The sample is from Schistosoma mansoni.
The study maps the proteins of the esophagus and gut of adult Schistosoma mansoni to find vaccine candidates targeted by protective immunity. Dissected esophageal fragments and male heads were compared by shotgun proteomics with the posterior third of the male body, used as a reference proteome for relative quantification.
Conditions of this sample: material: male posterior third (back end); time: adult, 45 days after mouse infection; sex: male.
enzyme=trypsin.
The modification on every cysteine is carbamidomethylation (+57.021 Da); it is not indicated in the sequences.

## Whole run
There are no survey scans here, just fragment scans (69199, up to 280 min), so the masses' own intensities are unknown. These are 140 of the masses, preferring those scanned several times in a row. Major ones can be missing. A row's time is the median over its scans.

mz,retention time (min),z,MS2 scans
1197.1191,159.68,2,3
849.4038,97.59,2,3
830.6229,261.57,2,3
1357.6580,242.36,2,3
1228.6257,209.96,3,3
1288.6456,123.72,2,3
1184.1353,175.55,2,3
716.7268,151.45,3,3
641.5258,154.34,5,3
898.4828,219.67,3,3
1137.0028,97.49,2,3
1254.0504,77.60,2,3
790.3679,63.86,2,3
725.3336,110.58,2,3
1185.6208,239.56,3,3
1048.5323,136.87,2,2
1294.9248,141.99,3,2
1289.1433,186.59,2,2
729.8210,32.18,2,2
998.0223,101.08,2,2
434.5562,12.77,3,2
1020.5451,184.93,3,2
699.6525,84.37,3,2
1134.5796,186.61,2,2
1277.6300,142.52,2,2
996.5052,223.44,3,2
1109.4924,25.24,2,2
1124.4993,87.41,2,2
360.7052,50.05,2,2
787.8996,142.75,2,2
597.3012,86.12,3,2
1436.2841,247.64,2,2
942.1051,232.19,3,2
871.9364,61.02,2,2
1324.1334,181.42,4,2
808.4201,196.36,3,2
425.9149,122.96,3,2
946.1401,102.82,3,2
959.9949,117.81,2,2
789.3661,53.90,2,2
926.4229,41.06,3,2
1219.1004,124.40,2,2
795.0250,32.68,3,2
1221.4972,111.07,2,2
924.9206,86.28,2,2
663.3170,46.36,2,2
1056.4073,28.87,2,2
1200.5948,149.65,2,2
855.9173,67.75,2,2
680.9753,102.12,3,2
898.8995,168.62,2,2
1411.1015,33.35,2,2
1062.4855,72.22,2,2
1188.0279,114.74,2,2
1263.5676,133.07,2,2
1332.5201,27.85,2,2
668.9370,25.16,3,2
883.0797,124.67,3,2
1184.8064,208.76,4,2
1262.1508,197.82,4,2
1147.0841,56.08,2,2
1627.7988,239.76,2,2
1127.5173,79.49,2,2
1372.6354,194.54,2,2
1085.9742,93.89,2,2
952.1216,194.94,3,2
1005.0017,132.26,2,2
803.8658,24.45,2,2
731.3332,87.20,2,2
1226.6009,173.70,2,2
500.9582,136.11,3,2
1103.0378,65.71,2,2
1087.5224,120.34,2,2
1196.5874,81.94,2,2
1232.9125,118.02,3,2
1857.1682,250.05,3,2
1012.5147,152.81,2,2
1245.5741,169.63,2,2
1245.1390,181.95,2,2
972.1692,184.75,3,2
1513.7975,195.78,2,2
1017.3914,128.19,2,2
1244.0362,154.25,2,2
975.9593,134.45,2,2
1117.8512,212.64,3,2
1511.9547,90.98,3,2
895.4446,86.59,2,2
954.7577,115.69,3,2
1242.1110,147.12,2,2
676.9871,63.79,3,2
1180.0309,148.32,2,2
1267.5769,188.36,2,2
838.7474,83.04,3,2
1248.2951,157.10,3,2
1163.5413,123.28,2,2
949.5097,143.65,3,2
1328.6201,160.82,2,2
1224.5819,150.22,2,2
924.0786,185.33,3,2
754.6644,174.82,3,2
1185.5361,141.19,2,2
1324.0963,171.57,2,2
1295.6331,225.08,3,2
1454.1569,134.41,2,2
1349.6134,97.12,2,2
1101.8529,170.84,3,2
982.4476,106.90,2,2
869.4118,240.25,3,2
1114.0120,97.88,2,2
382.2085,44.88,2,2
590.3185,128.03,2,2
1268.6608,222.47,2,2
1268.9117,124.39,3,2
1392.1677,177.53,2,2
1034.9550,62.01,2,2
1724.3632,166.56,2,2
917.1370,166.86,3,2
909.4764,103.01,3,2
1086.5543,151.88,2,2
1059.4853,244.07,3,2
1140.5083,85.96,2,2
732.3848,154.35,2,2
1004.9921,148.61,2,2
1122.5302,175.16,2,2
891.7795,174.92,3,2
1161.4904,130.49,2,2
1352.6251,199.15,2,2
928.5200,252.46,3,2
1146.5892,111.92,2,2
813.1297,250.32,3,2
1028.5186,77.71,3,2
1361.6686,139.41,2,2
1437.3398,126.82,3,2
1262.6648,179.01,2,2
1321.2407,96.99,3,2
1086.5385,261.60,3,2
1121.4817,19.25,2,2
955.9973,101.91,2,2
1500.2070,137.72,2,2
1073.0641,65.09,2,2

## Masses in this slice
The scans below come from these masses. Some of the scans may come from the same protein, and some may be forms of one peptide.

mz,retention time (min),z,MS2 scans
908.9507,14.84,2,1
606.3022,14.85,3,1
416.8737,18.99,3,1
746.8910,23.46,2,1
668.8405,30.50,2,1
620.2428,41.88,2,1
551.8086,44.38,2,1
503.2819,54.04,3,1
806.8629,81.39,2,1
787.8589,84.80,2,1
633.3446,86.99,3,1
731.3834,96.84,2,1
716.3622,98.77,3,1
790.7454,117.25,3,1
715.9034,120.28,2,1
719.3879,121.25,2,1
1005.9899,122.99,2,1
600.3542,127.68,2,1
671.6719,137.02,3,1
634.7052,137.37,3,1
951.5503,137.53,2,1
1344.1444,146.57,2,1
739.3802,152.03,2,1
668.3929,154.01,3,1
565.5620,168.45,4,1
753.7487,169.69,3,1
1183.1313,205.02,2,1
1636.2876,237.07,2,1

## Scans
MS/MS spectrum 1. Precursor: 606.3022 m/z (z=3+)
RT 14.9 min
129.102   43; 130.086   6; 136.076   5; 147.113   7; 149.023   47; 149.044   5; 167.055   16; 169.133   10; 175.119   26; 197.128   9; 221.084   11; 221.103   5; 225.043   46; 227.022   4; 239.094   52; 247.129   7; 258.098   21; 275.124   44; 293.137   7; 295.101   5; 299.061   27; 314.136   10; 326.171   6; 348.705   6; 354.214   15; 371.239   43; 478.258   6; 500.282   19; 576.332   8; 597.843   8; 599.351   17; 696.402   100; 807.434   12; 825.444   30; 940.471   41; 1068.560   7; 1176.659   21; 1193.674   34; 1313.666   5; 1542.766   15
Interpretation: HHTQSGTKDEPVEPVR (prob. 99%)
Fragment matches:
m/z 169.133: internal-PV-CO
m/z 175.119: y1
m/z 197.128: internal-PV
m/z 247.129: a2
m/z 275.124: b2
m/z 326.171: internal-EPV
m/z 348.705: y6²⁺
m/z 354.214: y3-NH3
m/z 371.239: y3
m/z 500.282: y4
m/z 599.351: y5
m/z 696.402: y6
m/z 807.434: y7-H2O
m/z 825.444: y7
m/z 940.471: y8
m/z 1068.560: y9
m/z 1313.666: y12
m/z 1542.766: y14

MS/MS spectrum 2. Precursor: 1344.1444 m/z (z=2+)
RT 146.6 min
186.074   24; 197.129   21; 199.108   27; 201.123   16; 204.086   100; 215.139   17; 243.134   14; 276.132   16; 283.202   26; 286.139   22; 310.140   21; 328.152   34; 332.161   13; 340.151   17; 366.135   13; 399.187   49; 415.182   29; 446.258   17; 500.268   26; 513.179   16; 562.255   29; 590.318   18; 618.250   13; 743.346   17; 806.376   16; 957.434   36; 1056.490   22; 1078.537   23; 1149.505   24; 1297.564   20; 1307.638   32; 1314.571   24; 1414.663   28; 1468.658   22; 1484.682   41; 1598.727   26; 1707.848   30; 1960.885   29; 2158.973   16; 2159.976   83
Interpretation: EIDGLPTEAYIAVEEVHDDGSPTTK picked at isotope +1 (prob. 90%)
Fragment matches:
m/z 215.139: a2
m/z 243.134: b2
m/z 286.139: internal-IDG
m/z 310.140: internal-PTE-H2O
m/z 328.152: internal-PTE
m/z 340.151: b3-H2O
m/z 399.187: internal-PTEA
m/z 415.182: b4
m/z 446.258: y4
m/z 590.318: y6
m/z 957.434: y9
m/z 1056.490: y10
m/z 1297.564: y12-NH3
m/z 1314.571: y12
m/z 1484.682: y14
m/z 1960.885: y18
m/z 2158.973: y20
m/z 2159.976: y20 13C

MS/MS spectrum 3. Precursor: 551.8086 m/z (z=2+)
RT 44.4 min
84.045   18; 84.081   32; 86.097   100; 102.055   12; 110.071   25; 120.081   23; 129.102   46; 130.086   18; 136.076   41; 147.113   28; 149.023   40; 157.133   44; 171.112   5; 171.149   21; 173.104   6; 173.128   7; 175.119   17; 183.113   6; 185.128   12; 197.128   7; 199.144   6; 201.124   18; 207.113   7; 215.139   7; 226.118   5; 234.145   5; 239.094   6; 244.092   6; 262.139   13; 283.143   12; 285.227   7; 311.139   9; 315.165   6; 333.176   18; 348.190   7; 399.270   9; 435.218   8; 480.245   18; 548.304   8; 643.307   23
Interpretation: VVENILSNSK (prob. 99%)
Fragment matches:
m/z 84.045: imm. E-H2O
m/z 84.081: imm. K-NH3
m/z 86.097: imm. L/I
m/z 102.055: imm. E
m/z 129.102: y1-H2O
m/z 130.086: y1-NH3
m/z 147.113: y1
m/z 171.149: a2
m/z 199.144: b2
m/z 234.145: y2
m/z 315.165: internal-LSN
m/z 348.190: y3
m/z 435.218: y4
m/z 548.304: y5

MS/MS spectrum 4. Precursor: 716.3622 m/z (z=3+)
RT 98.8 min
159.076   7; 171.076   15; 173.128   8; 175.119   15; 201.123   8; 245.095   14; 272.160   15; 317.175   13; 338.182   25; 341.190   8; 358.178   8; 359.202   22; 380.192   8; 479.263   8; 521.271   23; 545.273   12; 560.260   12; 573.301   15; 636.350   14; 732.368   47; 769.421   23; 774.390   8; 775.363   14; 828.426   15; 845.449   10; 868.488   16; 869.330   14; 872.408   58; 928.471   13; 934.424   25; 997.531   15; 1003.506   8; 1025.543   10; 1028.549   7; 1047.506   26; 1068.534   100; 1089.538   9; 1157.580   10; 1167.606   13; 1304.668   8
Interpretation: STANQVEIHVPVPSDVDSPR (prob. 90%)
Fragment matches:
m/z 171.076: b2-H2O
m/z 175.119: y1
m/z 341.190: y3-H2O
m/z 359.202: y3
m/z 380.192: internal-EIH
m/z 479.263: internal-VEIH
m/z 573.301: y5
m/z 775.363: y7
m/z 828.426: b16-H2O²⁺
m/z 872.408: y8
m/z 1068.534: y10
m/z 1167.606: y11
m/z 1304.668: y12

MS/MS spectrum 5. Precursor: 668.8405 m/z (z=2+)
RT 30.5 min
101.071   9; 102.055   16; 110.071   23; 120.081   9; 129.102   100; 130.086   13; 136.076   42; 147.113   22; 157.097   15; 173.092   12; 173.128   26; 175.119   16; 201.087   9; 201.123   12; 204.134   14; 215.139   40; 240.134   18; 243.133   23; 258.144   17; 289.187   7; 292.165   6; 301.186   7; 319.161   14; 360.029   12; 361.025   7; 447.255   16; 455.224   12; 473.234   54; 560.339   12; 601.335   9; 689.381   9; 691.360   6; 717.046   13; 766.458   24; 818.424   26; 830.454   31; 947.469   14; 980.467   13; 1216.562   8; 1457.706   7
Interpretation: GVTVDTYKPGDGK (prob. 99%)
Fragment matches:
m/z 129.102: a2
m/z 130.086: y1-NH3
m/z 136.076: imm. Y
m/z 147.113: y1
m/z 157.097: b2
m/z 173.128: internal-VT-CO
m/z 201.123: internal-VT
m/z 204.134: y2
m/z 240.134: b3-H2O
m/z 258.144: b3
m/z 292.165: y6-H2O²⁺
m/z 319.161: y3
m/z 455.224: y5-H2O
m/z 473.234: y5
m/z 601.335: y6
m/z 980.467: y9

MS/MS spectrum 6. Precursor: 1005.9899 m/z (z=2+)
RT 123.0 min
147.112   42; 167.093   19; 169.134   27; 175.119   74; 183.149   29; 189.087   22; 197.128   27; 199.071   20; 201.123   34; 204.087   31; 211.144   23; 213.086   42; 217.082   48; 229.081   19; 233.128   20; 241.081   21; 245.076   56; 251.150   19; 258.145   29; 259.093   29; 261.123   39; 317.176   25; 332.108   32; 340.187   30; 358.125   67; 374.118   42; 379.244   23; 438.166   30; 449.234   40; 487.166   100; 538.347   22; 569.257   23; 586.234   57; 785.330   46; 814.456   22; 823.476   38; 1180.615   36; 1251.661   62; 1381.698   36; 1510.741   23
Interpretation: SEVDAEEAEEVGVEHLLR (prob. 90%)
Fragment matches:
m/z 175.119: y1
m/z 189.087: a2
m/z 199.071: b2-H2O
m/z 217.082: b2
m/z 538.347: y4
m/z 823.476: y7
m/z 1180.615: y10
m/z 1251.661: y11

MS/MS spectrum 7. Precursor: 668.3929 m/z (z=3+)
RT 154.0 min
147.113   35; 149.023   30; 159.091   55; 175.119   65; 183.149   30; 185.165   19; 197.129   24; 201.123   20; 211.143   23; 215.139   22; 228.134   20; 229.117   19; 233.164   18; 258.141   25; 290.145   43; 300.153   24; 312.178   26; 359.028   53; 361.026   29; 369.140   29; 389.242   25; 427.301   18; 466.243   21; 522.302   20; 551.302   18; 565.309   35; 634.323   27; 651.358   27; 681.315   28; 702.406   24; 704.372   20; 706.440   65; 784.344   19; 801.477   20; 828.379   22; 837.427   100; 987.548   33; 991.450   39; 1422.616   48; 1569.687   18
Interpretation: LNTHVKPLIWVEAIIEK (prob. 99%)
Fragment matches:
m/z 147.113: y1
m/z 159.091: imm. W
m/z 228.134: b2
m/z 258.141: y2-H2O
m/z 389.242: y3
m/z 466.243: b4
m/z 565.309: b5
m/z 702.406: y6
m/z 801.477: y7
m/z 987.548: y8

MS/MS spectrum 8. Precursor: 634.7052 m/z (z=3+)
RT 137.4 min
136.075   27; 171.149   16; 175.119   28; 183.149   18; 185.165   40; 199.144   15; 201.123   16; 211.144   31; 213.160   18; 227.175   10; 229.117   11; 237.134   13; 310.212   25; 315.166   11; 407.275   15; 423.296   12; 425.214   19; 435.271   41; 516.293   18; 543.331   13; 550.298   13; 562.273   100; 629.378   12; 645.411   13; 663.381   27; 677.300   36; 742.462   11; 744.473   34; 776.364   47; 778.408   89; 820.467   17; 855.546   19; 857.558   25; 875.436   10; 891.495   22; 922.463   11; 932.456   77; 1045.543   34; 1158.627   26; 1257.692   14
Interpretation: VVVHPLVLLGVVDHYSR (prob. 99%)
Fragment matches:
m/z 136.075: imm. Y
m/z 171.149: a2
m/z 175.119: y1
m/z 183.149: internal-PL-CO
m/z 185.165: internal-LV-CO
m/z 199.144: b2
m/z 211.144: internal-PL
m/z 213.160: internal-LV
m/z 227.175: internal-LL
m/z 237.134: internal-VH
m/z 310.212: internal-PLV
m/z 407.275: a4
m/z 423.296: internal-PLVL
m/z 425.214: y3
m/z 435.271: b4
m/z 562.273: y4
m/z 645.411: b6
m/z 677.300: y5
m/z 744.473: b7
m/z 776.364: y6
m/z 857.558: b8
m/z 875.436: y7
m/z 932.456: y8
m/z 1045.543: y9
m/z 1158.627: y10
m/z 1257.692: y11

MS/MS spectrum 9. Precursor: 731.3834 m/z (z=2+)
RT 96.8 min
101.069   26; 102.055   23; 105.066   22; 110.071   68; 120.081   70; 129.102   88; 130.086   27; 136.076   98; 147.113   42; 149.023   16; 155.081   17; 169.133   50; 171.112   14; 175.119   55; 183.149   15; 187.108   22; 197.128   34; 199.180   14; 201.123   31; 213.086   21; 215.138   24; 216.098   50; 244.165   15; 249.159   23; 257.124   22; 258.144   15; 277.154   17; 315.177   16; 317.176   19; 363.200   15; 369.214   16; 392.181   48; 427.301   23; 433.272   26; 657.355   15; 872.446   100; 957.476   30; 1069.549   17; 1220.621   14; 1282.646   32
Interpretation: YLDVVPPVTDSTR (prob. 90%)
Fragment matches:
m/z 136.076: imm. Y
m/z 175.119: y1
m/z 249.159: a2
m/z 277.154: b2
m/z 363.200: y3
m/z 392.181: b3
m/z 872.446: y8

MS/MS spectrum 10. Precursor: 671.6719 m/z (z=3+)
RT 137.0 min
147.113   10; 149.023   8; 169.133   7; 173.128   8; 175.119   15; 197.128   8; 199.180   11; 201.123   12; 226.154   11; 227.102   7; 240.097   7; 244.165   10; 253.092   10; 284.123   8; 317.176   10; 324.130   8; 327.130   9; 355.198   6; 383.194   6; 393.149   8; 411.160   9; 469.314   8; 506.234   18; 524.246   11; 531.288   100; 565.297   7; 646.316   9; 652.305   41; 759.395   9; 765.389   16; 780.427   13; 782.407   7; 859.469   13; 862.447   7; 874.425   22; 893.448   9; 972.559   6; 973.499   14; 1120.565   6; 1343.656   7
Interpretation: DHASIQIQFVDLDPTTGR (prob. 99%)
Fragment matches:
m/z 173.128: internal-SI-CO
m/z 175.119: y1
m/z 201.123: internal-SI
m/z 253.092: b2
m/z 324.130: b3
m/z 383.194: b7²⁺
m/z 393.149: b4-H2O
m/z 411.160: b4
m/z 506.234: b5-H2O
m/z 524.246: b5
m/z 531.288: y5
m/z 646.316: y6
m/z 652.305: b6
m/z 759.395: y7
m/z 765.389: b7
m/z 874.425: y8
m/z 893.448: b8
m/z 973.499: y9
m/z 1120.565: y10

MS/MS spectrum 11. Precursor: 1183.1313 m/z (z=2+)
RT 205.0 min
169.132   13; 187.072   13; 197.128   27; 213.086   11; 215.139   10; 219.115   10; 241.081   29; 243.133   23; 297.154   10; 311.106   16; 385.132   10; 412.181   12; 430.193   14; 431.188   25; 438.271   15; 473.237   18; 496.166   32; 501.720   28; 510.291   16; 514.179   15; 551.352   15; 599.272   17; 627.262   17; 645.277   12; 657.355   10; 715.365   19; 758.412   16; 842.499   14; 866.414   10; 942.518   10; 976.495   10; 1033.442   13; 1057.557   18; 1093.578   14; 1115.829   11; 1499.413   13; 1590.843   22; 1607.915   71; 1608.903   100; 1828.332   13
Interpretation: EEEGSLIPVLQLGEITFTYVK (prob. 90%)
Fragment matches:
m/z 241.081: b2-H2O
m/z 438.271: internal-PVLQ
m/z 510.291: y4
m/z 514.179: b5-H2O
m/z 627.262: b6-H2O
m/z 645.277: b6
m/z 657.355: y5
m/z 758.412: y6
m/z 1057.557: y9
m/z 1590.843: b15-NH3
m/z 1607.915: y14

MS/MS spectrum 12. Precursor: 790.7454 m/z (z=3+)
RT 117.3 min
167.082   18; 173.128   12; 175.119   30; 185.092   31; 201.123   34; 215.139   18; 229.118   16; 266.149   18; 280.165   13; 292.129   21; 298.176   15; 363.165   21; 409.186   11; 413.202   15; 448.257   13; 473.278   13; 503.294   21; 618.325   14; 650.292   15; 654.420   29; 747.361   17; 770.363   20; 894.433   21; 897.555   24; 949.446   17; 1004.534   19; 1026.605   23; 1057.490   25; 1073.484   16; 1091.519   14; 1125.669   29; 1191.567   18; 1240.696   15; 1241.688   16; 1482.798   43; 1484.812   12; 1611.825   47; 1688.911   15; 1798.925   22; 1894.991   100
Interpretation: ASFGLPSVEGGQDVESRPPITVK (prob. 90%)
Fragment matches:
m/z 280.165: internal-LPS-H2O
m/z 292.129: internal-SFG
m/z 298.176: internal-LPS
m/z 363.165: b4
m/z 413.202: internal-PSVE
m/z 654.420: y6
m/z 897.555: y8
m/z 1004.534: y19²⁺
m/z 1026.605: y9
m/z 1125.669: y10
m/z 1240.696: y11
m/z 1241.688: y11 13C
m/z 1482.798: y14
m/z 1611.825: y15
m/z 1894.991: y18

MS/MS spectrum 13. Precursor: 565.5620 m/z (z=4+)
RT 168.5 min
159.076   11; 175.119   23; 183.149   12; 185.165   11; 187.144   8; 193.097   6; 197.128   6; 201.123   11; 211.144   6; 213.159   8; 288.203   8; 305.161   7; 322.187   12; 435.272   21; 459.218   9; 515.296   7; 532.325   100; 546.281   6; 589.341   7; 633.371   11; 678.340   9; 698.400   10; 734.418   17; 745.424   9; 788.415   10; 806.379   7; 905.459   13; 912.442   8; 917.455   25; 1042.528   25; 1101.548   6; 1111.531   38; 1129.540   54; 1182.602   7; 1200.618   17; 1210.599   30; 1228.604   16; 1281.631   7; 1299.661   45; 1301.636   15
Interpretation: TGAYYHLVHSVALLTTPLFR (prob. 99%)
Fragment matches:
m/z 159.076: b2
m/z 175.119: y1
m/z 183.149: internal-PL-CO
m/z 185.165: internal-LV-CO
m/z 211.144: internal-PL
m/z 213.159: internal-LV
m/z 305.161: y2-NH3
m/z 322.187: y2
m/z 435.272: y3
m/z 515.296: y4-NH3
m/z 532.325: y4
m/z 633.371: y5
m/z 734.418: y6
m/z 806.379: b7
m/z 905.459: b8
m/z 1101.548: a10
m/z 1111.531: b10-H2O
m/z 1129.540: b10
m/z 1200.618: a11
m/z 1210.599: b11-H2O
m/z 1228.604: b11
m/z 1281.631: b12-H2O
m/z 1299.661: b12

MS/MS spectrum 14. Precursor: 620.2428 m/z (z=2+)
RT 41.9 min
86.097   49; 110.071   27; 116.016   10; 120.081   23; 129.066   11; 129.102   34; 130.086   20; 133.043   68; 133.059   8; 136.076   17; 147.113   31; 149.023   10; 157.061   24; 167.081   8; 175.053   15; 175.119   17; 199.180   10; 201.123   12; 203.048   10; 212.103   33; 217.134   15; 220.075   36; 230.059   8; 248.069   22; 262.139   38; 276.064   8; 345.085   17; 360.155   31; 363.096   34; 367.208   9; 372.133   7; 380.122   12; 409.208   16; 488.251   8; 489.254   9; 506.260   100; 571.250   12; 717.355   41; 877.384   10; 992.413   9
Interpretation: CSDCPNPFDK (prob. 99%)
Fragment matches:
m/z 120.081: imm. F
m/z 129.102: y1-H2O
m/z 130.086: y1-NH3
m/z 133.043: a1
m/z 147.113: y1
m/z 212.103: internal-PN
m/z 220.075: a2
m/z 230.059: b2-H2O
m/z 248.069: b2
m/z 262.139: y2
m/z 276.064: internal-DC
m/z 345.085: b3-H2O
m/z 360.155: internal-PFD
m/z 363.096: b3
m/z 372.133: internal-CPN
m/z 409.208: y3
m/z 488.251: y4-H2O
m/z 506.260: y4
m/z 571.250: internal-PNPFD
m/z 717.355: y6
m/z 877.384: y7
m/z 992.413: y8

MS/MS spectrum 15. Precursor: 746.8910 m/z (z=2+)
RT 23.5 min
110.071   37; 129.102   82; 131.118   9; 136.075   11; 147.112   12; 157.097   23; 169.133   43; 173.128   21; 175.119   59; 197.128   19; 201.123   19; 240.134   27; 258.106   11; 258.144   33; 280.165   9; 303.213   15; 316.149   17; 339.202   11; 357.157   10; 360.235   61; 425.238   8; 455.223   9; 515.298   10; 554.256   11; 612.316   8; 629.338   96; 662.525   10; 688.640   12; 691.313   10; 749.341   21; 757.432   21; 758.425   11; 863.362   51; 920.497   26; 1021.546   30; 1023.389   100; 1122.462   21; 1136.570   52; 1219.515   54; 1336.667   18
Relative to scan 5, the neutral mass is about 156.10 Da heavier. Recurring here: scan 5's b2 and b3. Moved by the same mass: scan 5's y1 to 303.213 (y2 here), y2 to 360.235 (y3 here), y5 to 629.338 (y6 here), y6 to 757.432 (y7 here), y9 to 1136.570 (y10 here).
Interpretation: GVTVDTYKPGDGKR (prob. 99%)
Fragment matches:
m/z 129.102: a2
m/z 136.075: imm. Y
m/z 157.097: b2
m/z 173.128: internal-VT-CO
m/z 175.119: y1
m/z 201.123: internal-VT
m/z 240.134: b3-H2O
m/z 258.144: b3
m/z 303.213: y2
m/z 316.149: internal-TVD
m/z 339.202: b4-H2O
m/z 360.235: y3
m/z 455.223: internal-PGDGK
m/z 612.316: y6-NH3
m/z 629.338: y6
m/z 757.432: y7
m/z 920.497: y8
m/z 1021.546: y9
m/z 1136.570: y10

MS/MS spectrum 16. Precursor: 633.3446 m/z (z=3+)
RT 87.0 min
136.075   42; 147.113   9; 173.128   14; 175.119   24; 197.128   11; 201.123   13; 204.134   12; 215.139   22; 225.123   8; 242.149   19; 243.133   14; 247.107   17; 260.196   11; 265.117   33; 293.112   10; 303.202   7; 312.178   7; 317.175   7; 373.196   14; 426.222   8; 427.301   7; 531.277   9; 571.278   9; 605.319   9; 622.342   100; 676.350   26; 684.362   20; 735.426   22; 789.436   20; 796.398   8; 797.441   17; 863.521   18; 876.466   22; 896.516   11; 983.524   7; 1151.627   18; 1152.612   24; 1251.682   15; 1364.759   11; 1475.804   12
Interpretation: EYLQLVSSDKLPVNHR (prob. 99%)
Fragment matches:
m/z 136.075: imm. Y
m/z 175.119: y1
m/z 197.128: internal-PV
m/z 242.149: internal-LQ
m/z 265.117: a2
m/z 293.112: b2
m/z 312.178: y2
m/z 426.222: y3
m/z 605.319: y5-NH3
m/z 622.342: y5
m/z 735.426: y6
m/z 863.521: y7
m/z 1152.612: y10
m/z 1251.682: y11
m/z 1364.759: y12
m/z 1475.804: y13-NH3

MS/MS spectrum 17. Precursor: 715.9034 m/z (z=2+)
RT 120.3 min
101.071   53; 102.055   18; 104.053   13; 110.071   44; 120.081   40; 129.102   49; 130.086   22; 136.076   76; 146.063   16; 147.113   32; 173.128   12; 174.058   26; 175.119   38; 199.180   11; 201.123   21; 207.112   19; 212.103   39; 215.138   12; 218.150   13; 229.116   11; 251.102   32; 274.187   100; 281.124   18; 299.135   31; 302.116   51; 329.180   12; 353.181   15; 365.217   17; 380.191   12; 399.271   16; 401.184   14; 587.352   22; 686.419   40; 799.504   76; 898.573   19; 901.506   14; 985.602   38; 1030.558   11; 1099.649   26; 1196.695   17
Interpretation: YAPNSVLVVVDVR (prob. 99%)
Fragment matches:
m/z 136.076: imm. Y
m/z 175.119: y1
m/z 207.112: a2
m/z 212.103: internal-PN
m/z 274.187: y2
m/z 281.124: internal-PNS-H2O
m/z 299.135: internal-PNS
m/z 587.352: y5
m/z 686.419: y6
m/z 799.504: y7
m/z 898.573: y8
m/z 985.602: y9
m/z 1099.649: y10
m/z 1196.695: y11

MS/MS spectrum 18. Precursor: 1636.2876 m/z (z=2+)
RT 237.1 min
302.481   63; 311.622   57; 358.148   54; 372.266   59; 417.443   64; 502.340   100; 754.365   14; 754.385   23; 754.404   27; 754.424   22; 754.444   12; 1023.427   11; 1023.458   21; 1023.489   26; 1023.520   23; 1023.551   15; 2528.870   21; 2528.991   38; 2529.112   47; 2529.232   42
Interpretation: no reliable match

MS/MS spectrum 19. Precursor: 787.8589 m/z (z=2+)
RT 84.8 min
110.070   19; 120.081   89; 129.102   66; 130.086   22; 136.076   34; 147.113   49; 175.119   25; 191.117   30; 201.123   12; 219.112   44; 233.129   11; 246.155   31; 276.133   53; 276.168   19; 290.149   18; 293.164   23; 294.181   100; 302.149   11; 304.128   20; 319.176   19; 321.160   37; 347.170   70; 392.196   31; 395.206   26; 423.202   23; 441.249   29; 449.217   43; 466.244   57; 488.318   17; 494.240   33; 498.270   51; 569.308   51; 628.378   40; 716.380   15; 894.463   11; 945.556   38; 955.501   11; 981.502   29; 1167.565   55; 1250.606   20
Interpretation: YPM(+15.99)GESYQDLVTR (prob. 90%)
Fragment matches:
m/z 136.076: imm. Y
m/z 175.119: y1
m/z 233.129: a2
m/z 276.168: y2
m/z 488.318: y4
m/z 894.463: y7
m/z 981.502: y8
m/z 1167.565: y10
m/z 1250.606: y11-CH4SO

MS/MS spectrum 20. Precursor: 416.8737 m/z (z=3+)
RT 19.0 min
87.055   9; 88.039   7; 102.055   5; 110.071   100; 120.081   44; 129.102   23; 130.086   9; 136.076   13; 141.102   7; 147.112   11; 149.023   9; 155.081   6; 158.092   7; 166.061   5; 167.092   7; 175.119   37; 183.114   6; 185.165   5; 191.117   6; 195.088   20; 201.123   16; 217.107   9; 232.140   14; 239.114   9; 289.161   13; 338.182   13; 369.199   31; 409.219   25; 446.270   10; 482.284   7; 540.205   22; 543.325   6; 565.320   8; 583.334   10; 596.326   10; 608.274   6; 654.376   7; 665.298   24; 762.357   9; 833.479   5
Interpretation: HGETDLNIHGR (prob. 99%)
Fragment matches:
m/z 87.055: imm. N
m/z 88.039: imm. D
m/z 102.055: imm. E
m/z 110.071: imm. H
m/z 158.092: y1-NH3
m/z 167.092: a2
m/z 175.119: y1
m/z 195.088: b2
m/z 232.140: y2
m/z 369.199: y3
m/z 482.284: y4
m/z 540.205: b5
m/z 596.326: y5

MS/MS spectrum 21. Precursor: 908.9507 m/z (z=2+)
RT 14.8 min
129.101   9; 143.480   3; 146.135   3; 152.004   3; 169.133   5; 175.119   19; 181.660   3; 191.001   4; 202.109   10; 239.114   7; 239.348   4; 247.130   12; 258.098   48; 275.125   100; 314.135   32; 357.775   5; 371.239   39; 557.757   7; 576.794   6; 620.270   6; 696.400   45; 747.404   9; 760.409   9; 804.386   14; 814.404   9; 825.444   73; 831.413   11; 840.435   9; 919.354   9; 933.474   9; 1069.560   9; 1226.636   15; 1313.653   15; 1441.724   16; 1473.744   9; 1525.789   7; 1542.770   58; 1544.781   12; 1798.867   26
The same neutral mass as scan 1, in a different charge state and at about the same time. The peaks in common include that scan's b2, y1, y3, y6, y7, y12 and y14.
Interpretation: HHTQSGTKDEPVEPVR (prob. 99%)
Fragment matches:
m/z 175.119: y1
m/z 239.114: internal-HT
m/z 247.130: a2
m/z 275.125: b2
m/z 371.239: y3
m/z 576.794: y10-NH3²⁺
m/z 696.400: y6
m/z 825.444: y7
m/z 831.413: y15-H2O²⁺
m/z 1226.636: y11
m/z 1313.653: y12
m/z 1441.724: y13
m/z 1542.770: y14

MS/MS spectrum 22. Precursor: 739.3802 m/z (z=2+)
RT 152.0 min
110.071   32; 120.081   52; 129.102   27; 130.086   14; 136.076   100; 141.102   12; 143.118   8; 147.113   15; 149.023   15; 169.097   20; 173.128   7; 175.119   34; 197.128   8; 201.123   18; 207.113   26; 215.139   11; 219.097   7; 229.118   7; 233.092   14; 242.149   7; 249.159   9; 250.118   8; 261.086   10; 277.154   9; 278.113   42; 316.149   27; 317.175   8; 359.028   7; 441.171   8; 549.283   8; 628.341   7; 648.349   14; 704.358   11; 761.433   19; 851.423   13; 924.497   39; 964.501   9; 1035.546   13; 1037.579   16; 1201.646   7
Interpretation: YNYLYLVCLTR (prob. 99%)
Fragment matches:
m/z 136.076: imm. Y
m/z 175.119: y1
m/z 197.128: internal-LT-H2O
m/z 215.139: internal-LT
m/z 249.159: internal-YL-CO
m/z 250.118: a2
m/z 261.086: b2-NH3
m/z 277.154: internal-YL
m/z 278.113: b2
m/z 549.283: y4
m/z 648.349: y5
m/z 761.433: y6
m/z 924.497: y7
m/z 1037.579: y8

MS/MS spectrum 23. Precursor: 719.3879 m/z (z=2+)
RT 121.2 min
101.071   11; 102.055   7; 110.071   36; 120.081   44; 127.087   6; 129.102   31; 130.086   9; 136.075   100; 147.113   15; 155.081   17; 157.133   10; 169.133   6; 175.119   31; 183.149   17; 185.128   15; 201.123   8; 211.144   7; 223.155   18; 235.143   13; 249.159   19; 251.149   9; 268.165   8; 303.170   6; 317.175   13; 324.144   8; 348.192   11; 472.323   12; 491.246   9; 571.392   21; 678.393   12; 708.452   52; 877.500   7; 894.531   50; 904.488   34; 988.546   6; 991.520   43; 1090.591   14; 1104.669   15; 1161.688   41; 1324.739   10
Interpretation: LAYVSPEYLINR (prob. 99%)
Fragment matches:
m/z 102.055: imm. E
m/z 136.075: imm. Y
m/z 157.133: a2
m/z 175.119: y1
m/z 185.128: b2
m/z 348.192: b3
m/z 678.393: y5
m/z 904.488: y7
m/z 991.520: y8
m/z 1090.591: y9

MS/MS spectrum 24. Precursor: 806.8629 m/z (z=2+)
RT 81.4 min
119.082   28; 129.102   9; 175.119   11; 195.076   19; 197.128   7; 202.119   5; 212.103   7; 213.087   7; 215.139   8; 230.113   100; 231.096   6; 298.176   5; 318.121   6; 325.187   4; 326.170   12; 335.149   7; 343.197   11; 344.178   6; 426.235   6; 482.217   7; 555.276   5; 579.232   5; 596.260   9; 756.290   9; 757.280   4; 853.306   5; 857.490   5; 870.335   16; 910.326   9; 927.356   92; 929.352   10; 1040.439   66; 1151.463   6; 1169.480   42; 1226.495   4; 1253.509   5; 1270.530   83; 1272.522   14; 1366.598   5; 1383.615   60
Interpretation: TQITELGNCNFCR (prob. 99%)
Fragment matches:
m/z 175.119: y1
m/z 197.128: internal-IT-H2O
m/z 202.119: a2
m/z 212.103: b2-H2O
m/z 213.087: b2-NH3
m/z 215.139: internal-IT
m/z 230.113: b2
m/z 231.096: internal-TE
m/z 318.121: y2-NH3
m/z 325.187: b3-H2O
m/z 326.170: b3-NH3
m/z 335.149: y2
m/z 343.197: b3
m/z 344.178: internal-ITE
m/z 426.235: b4-H2O
m/z 482.217: y3
m/z 555.276: b5-H2O
m/z 579.232: y4-NH3
m/z 596.260: y4
m/z 756.290: y5
m/z 853.306: y6-NH3
m/z 870.335: y6
m/z 910.326: y7-NH3
m/z 927.356: y7
m/z 1040.439: y8
m/z 1151.463: y9-H2O
m/z 1169.480: y9
m/z 1253.509: y10-NH3
m/z 1270.530: y10
m/z 1366.598: y11-NH3
m/z 1383.615: y11

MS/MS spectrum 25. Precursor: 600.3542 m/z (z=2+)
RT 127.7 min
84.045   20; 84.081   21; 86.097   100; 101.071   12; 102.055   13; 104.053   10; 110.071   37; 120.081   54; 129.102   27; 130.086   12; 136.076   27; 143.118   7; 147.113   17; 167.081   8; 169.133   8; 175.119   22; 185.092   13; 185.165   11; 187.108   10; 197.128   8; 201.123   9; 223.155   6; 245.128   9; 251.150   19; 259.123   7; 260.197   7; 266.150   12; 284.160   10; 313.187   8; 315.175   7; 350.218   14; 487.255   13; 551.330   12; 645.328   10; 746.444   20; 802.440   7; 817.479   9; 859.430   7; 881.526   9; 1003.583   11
Interpretation: VPSVAPFLEIK (prob. 99%)
Fragment matches:
m/z 84.045: imm. E-H2O
m/z 84.081: imm. K-NH3
m/z 86.097: imm. L/I
m/z 102.055: imm. E
m/z 120.081: imm. F
m/z 129.102: y1-H2O
m/z 130.086: y1-NH3
m/z 147.113: y1
m/z 167.081: internal-PS-H2O
m/z 169.133: a2
m/z 185.092: internal-PS
m/z 187.108: internal-SV
m/z 197.128: b2
m/z 245.128: internal-PF
m/z 260.197: y2
m/z 266.150: b3-H2O
m/z 284.160: b3
m/z 487.255: internal-PFLE
m/z 746.444: y6
m/z 817.479: y7
m/z 1003.583: y9

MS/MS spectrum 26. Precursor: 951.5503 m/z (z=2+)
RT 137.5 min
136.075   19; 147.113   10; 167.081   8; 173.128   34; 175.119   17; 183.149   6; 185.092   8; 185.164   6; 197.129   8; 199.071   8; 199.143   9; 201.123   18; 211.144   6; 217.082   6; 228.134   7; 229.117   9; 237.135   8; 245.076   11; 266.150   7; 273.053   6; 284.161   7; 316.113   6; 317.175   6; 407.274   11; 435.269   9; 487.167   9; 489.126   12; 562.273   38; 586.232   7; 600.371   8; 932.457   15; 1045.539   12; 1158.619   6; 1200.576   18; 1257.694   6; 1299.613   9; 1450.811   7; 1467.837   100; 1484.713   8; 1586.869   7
The same neutral mass as scan 8, at another charge and at about the same time. Recurring here: that scan's b2, b4, y1, y4, y8, y9, y10 and y11.
Interpretation: VVVHPLVLLGVVDHYSR (prob. 99%)
Fragment matches:
m/z 136.075: imm. Y
m/z 175.119: y1
m/z 183.149: internal-PL-CO
m/z 199.143: b2
m/z 211.144: internal-PL
m/z 237.135: internal-VH
m/z 407.274: a4
m/z 435.269: b4
m/z 562.273: y4
m/z 932.457: y8
m/z 1045.539: y9
m/z 1158.619: y10
m/z 1257.694: y11
m/z 1450.811: y13-NH3
m/z 1467.837: y13
m/z 1586.869: y14-H2O

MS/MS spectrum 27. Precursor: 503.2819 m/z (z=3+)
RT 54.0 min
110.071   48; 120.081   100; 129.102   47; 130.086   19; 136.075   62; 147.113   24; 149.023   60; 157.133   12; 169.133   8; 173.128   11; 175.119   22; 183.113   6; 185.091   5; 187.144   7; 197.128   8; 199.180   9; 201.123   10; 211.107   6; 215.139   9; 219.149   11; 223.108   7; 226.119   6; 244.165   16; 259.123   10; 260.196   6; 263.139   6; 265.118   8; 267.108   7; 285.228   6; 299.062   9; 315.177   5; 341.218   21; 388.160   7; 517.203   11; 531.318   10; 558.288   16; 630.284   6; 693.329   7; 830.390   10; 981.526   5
Interpretation: YETTLLQKPVSTK (prob. 60%)
Fragment matches:
m/z 129.102: y1-H2O
m/z 130.086: y1-NH3
m/z 136.075: imm. Y
m/z 147.113: y1
m/z 265.118: a2
m/z 531.318: y5

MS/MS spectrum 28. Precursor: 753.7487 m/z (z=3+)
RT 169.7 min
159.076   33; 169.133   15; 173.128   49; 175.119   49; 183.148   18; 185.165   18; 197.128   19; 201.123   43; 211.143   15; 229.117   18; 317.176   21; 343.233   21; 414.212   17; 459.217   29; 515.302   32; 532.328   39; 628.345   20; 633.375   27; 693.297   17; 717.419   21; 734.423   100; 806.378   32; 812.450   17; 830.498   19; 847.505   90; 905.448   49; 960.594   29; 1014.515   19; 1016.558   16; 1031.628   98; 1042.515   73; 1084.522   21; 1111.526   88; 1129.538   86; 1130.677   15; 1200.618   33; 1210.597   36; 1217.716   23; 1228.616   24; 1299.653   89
The same neutral mass as scan 13, in a different charge state. The peaks in common include scan 13's b8, b10, b11, b12, y1, y4, y5 and y6.
Interpretation: TGAYYHLVHSVALLTTPLFR (prob. 99%)
Fragment matches:
m/z 159.076: b2
m/z 175.119: y1
m/z 183.148: internal-PL-CO
m/z 211.143: internal-PL
m/z 414.212: internal-YHL
m/z 515.302: y4-NH3
m/z 532.328: y4
m/z 633.375: y5
m/z 693.297: b6
m/z 734.423: y6
m/z 806.378: b7
m/z 847.505: y7
m/z 905.448: b8
m/z 960.594: y8
m/z 1014.515: a9
m/z 1031.628: y9
m/z 1042.515: b9
m/z 1111.526: b10-H2O
m/z 1129.538: b10
m/z 1130.677: y10
m/z 1200.618: a11
m/z 1210.597: b11-H2O
m/z 1217.716: y11
m/z 1228.616: b11
m/z 1299.653: b12

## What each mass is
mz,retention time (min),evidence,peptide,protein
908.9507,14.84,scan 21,HHTQSGTKDEPVEPVR,BRO1 domain-containing protein (G4V6A5)
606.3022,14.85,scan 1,HHTQSGTKDEPVEPVR,BRO1 domain-containing protein (G4V6A5)
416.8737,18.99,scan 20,HGETDLNIHGR,"Putative 6-phosphofructo-2-kinase/fructose-2,6-bisphosph at ase (G4VSL5)"
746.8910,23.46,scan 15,GVTVDTYKPGDGKR,peptidylprolyl isomerase (Q8MTB4)
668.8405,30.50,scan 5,GVTVDTYKPGDGK,peptidylprolyl isomerase (Q8MTB4)
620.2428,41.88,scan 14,CSDCPNPFDK,DIF_5 (B8Y6H3)
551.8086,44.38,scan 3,VVENILSNSK,BRO1 domain-containing protein (G4V6A5)
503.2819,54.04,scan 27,YETTLLQKPVSTK (uncertain),"LEM domain-containing protein (G4LWE7), if the peptide is right"
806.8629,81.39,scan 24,TQITELGNCNFCR,DIF_5 (B8Y6H3)
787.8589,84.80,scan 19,YPM(+15.99)GESYQDLVTR,"Putative 6-phosphofructo-2-kinase/fructose-2,6-bisphosph at ase (G4VSL5)"
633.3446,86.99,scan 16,EYLQLVSSDKLPVNHR,26S proteasome non-ATPase regulatory subunit 7 (M67 family) (G4LX53)
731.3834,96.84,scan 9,YLDVVPPVTDSTR,LEM domain-containing protein (G4LWE7)
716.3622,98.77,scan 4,STANQVEIHVPVPSDVDSPR,Putative clathrin coat assembly protein ap-1 (A0A3Q0KGX2)
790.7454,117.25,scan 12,ASFGLPSVEGGQDVESRPPITVK,Putative clathrin coat assembly protein ap-1 (A0A3Q0KGX2)
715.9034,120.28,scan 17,YAPNSVLVVVDVR,26S proteasome non-ATPase regulatory subunit 7 (M67 family) (G4LX53)
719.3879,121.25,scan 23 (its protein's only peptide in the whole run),LAYVSPEYLINR,C-type lectin domain-containing protein (A0A5K4FEI4) (rests on one peptide)
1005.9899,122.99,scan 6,SEVDAEEAEEVGVEHLLR,26S proteasome non-ATPase regulatory subunit 7 (M67 family) (G4LX53)
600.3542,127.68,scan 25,VPSVAPFLEIK,BRO1 domain-containing protein (G4V6A5)
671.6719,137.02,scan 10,DHASIQIQFVDLDPTTGR,40S ribosomal protein S21 (G4VQS2)
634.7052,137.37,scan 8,VVVHPLVLLGVVDHYSR,26S proteasome non-ATPase regulatory subunit 7 (M67 family) (G4LX53)
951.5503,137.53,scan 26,VVVHPLVLLGVVDHYSR,26S proteasome non-ATPase regulatory subunit 7 (M67 family) (G4LX53)
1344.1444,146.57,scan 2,EIDGLPTEAYIAVEEVHDDGSPTTK picked at isotope +1,26S proteasome non-ATPase regulatory subunit 7 (M67 family) (G4LX53)
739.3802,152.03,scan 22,YNYLYLVCLTR,Putative clathrin coat assembly protein ap-1 (A0A3Q0KGX2)
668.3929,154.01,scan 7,LNTHVKPLIWVEAIIEK,Putative clathrin coat assembly protein ap-1 (A0A3Q0KGX2)
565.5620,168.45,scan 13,TGAYYHLVHSVALLTTPLFR,Transmembrane protein 256 homolog (G4VS51)
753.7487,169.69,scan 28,TGAYYHLVHSVALLTTPLFR,Transmembrane protein 256 homolog (G4VS51)
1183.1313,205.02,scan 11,EEEGSLIPVLQLGEITFTYVK,Putative clathrin coat assembly protein ap-1 (A0A3Q0KGX2)
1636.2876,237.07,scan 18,not assigned,-

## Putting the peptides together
- Scans 1, 3, 21 and 25: 3 peptides of BRO1 domain-containing protein (G4V6A5). These scans cover residues 335-345, 378-387 and 391-406 of its 426 residues.
- Scans 2, 6, 8, 16, 17 and 26: 5 peptides of 26S proteasome non-ATPase regulatory subunit 7 (M67 family) (G4LX53). These scans cover residues 24-40, 131-143, 146-170, 177-194 and 227-242 of its 360 residues.
- Scans 4, 7, 11, 12 and 22: 5 peptides of Putative clathrin coat assembly protein ap-1 (A0A3Q0KGX2). These scans cover residues 41-72, 268-284, 304-323 and 357-379 of its 423 residues.
- Scans 5 and 15: 2 peptides of peptidylprolyl isomerase (Q8MTB4). These scans cover residues 2-15 of its 108 residues.
- Scans 14 and 24: 2 peptides of DIF_5 (B8Y6H3). These scans cover residues 30-52 of its 124 residues.
- Scans 19 and 20: 2 peptides of Putative 6-phosphofructo-2-kinase/fructose-2,6-bisphosph at ase (G4VSL5). These scans cover residues 243-253 and 347-359 of its 456 residues.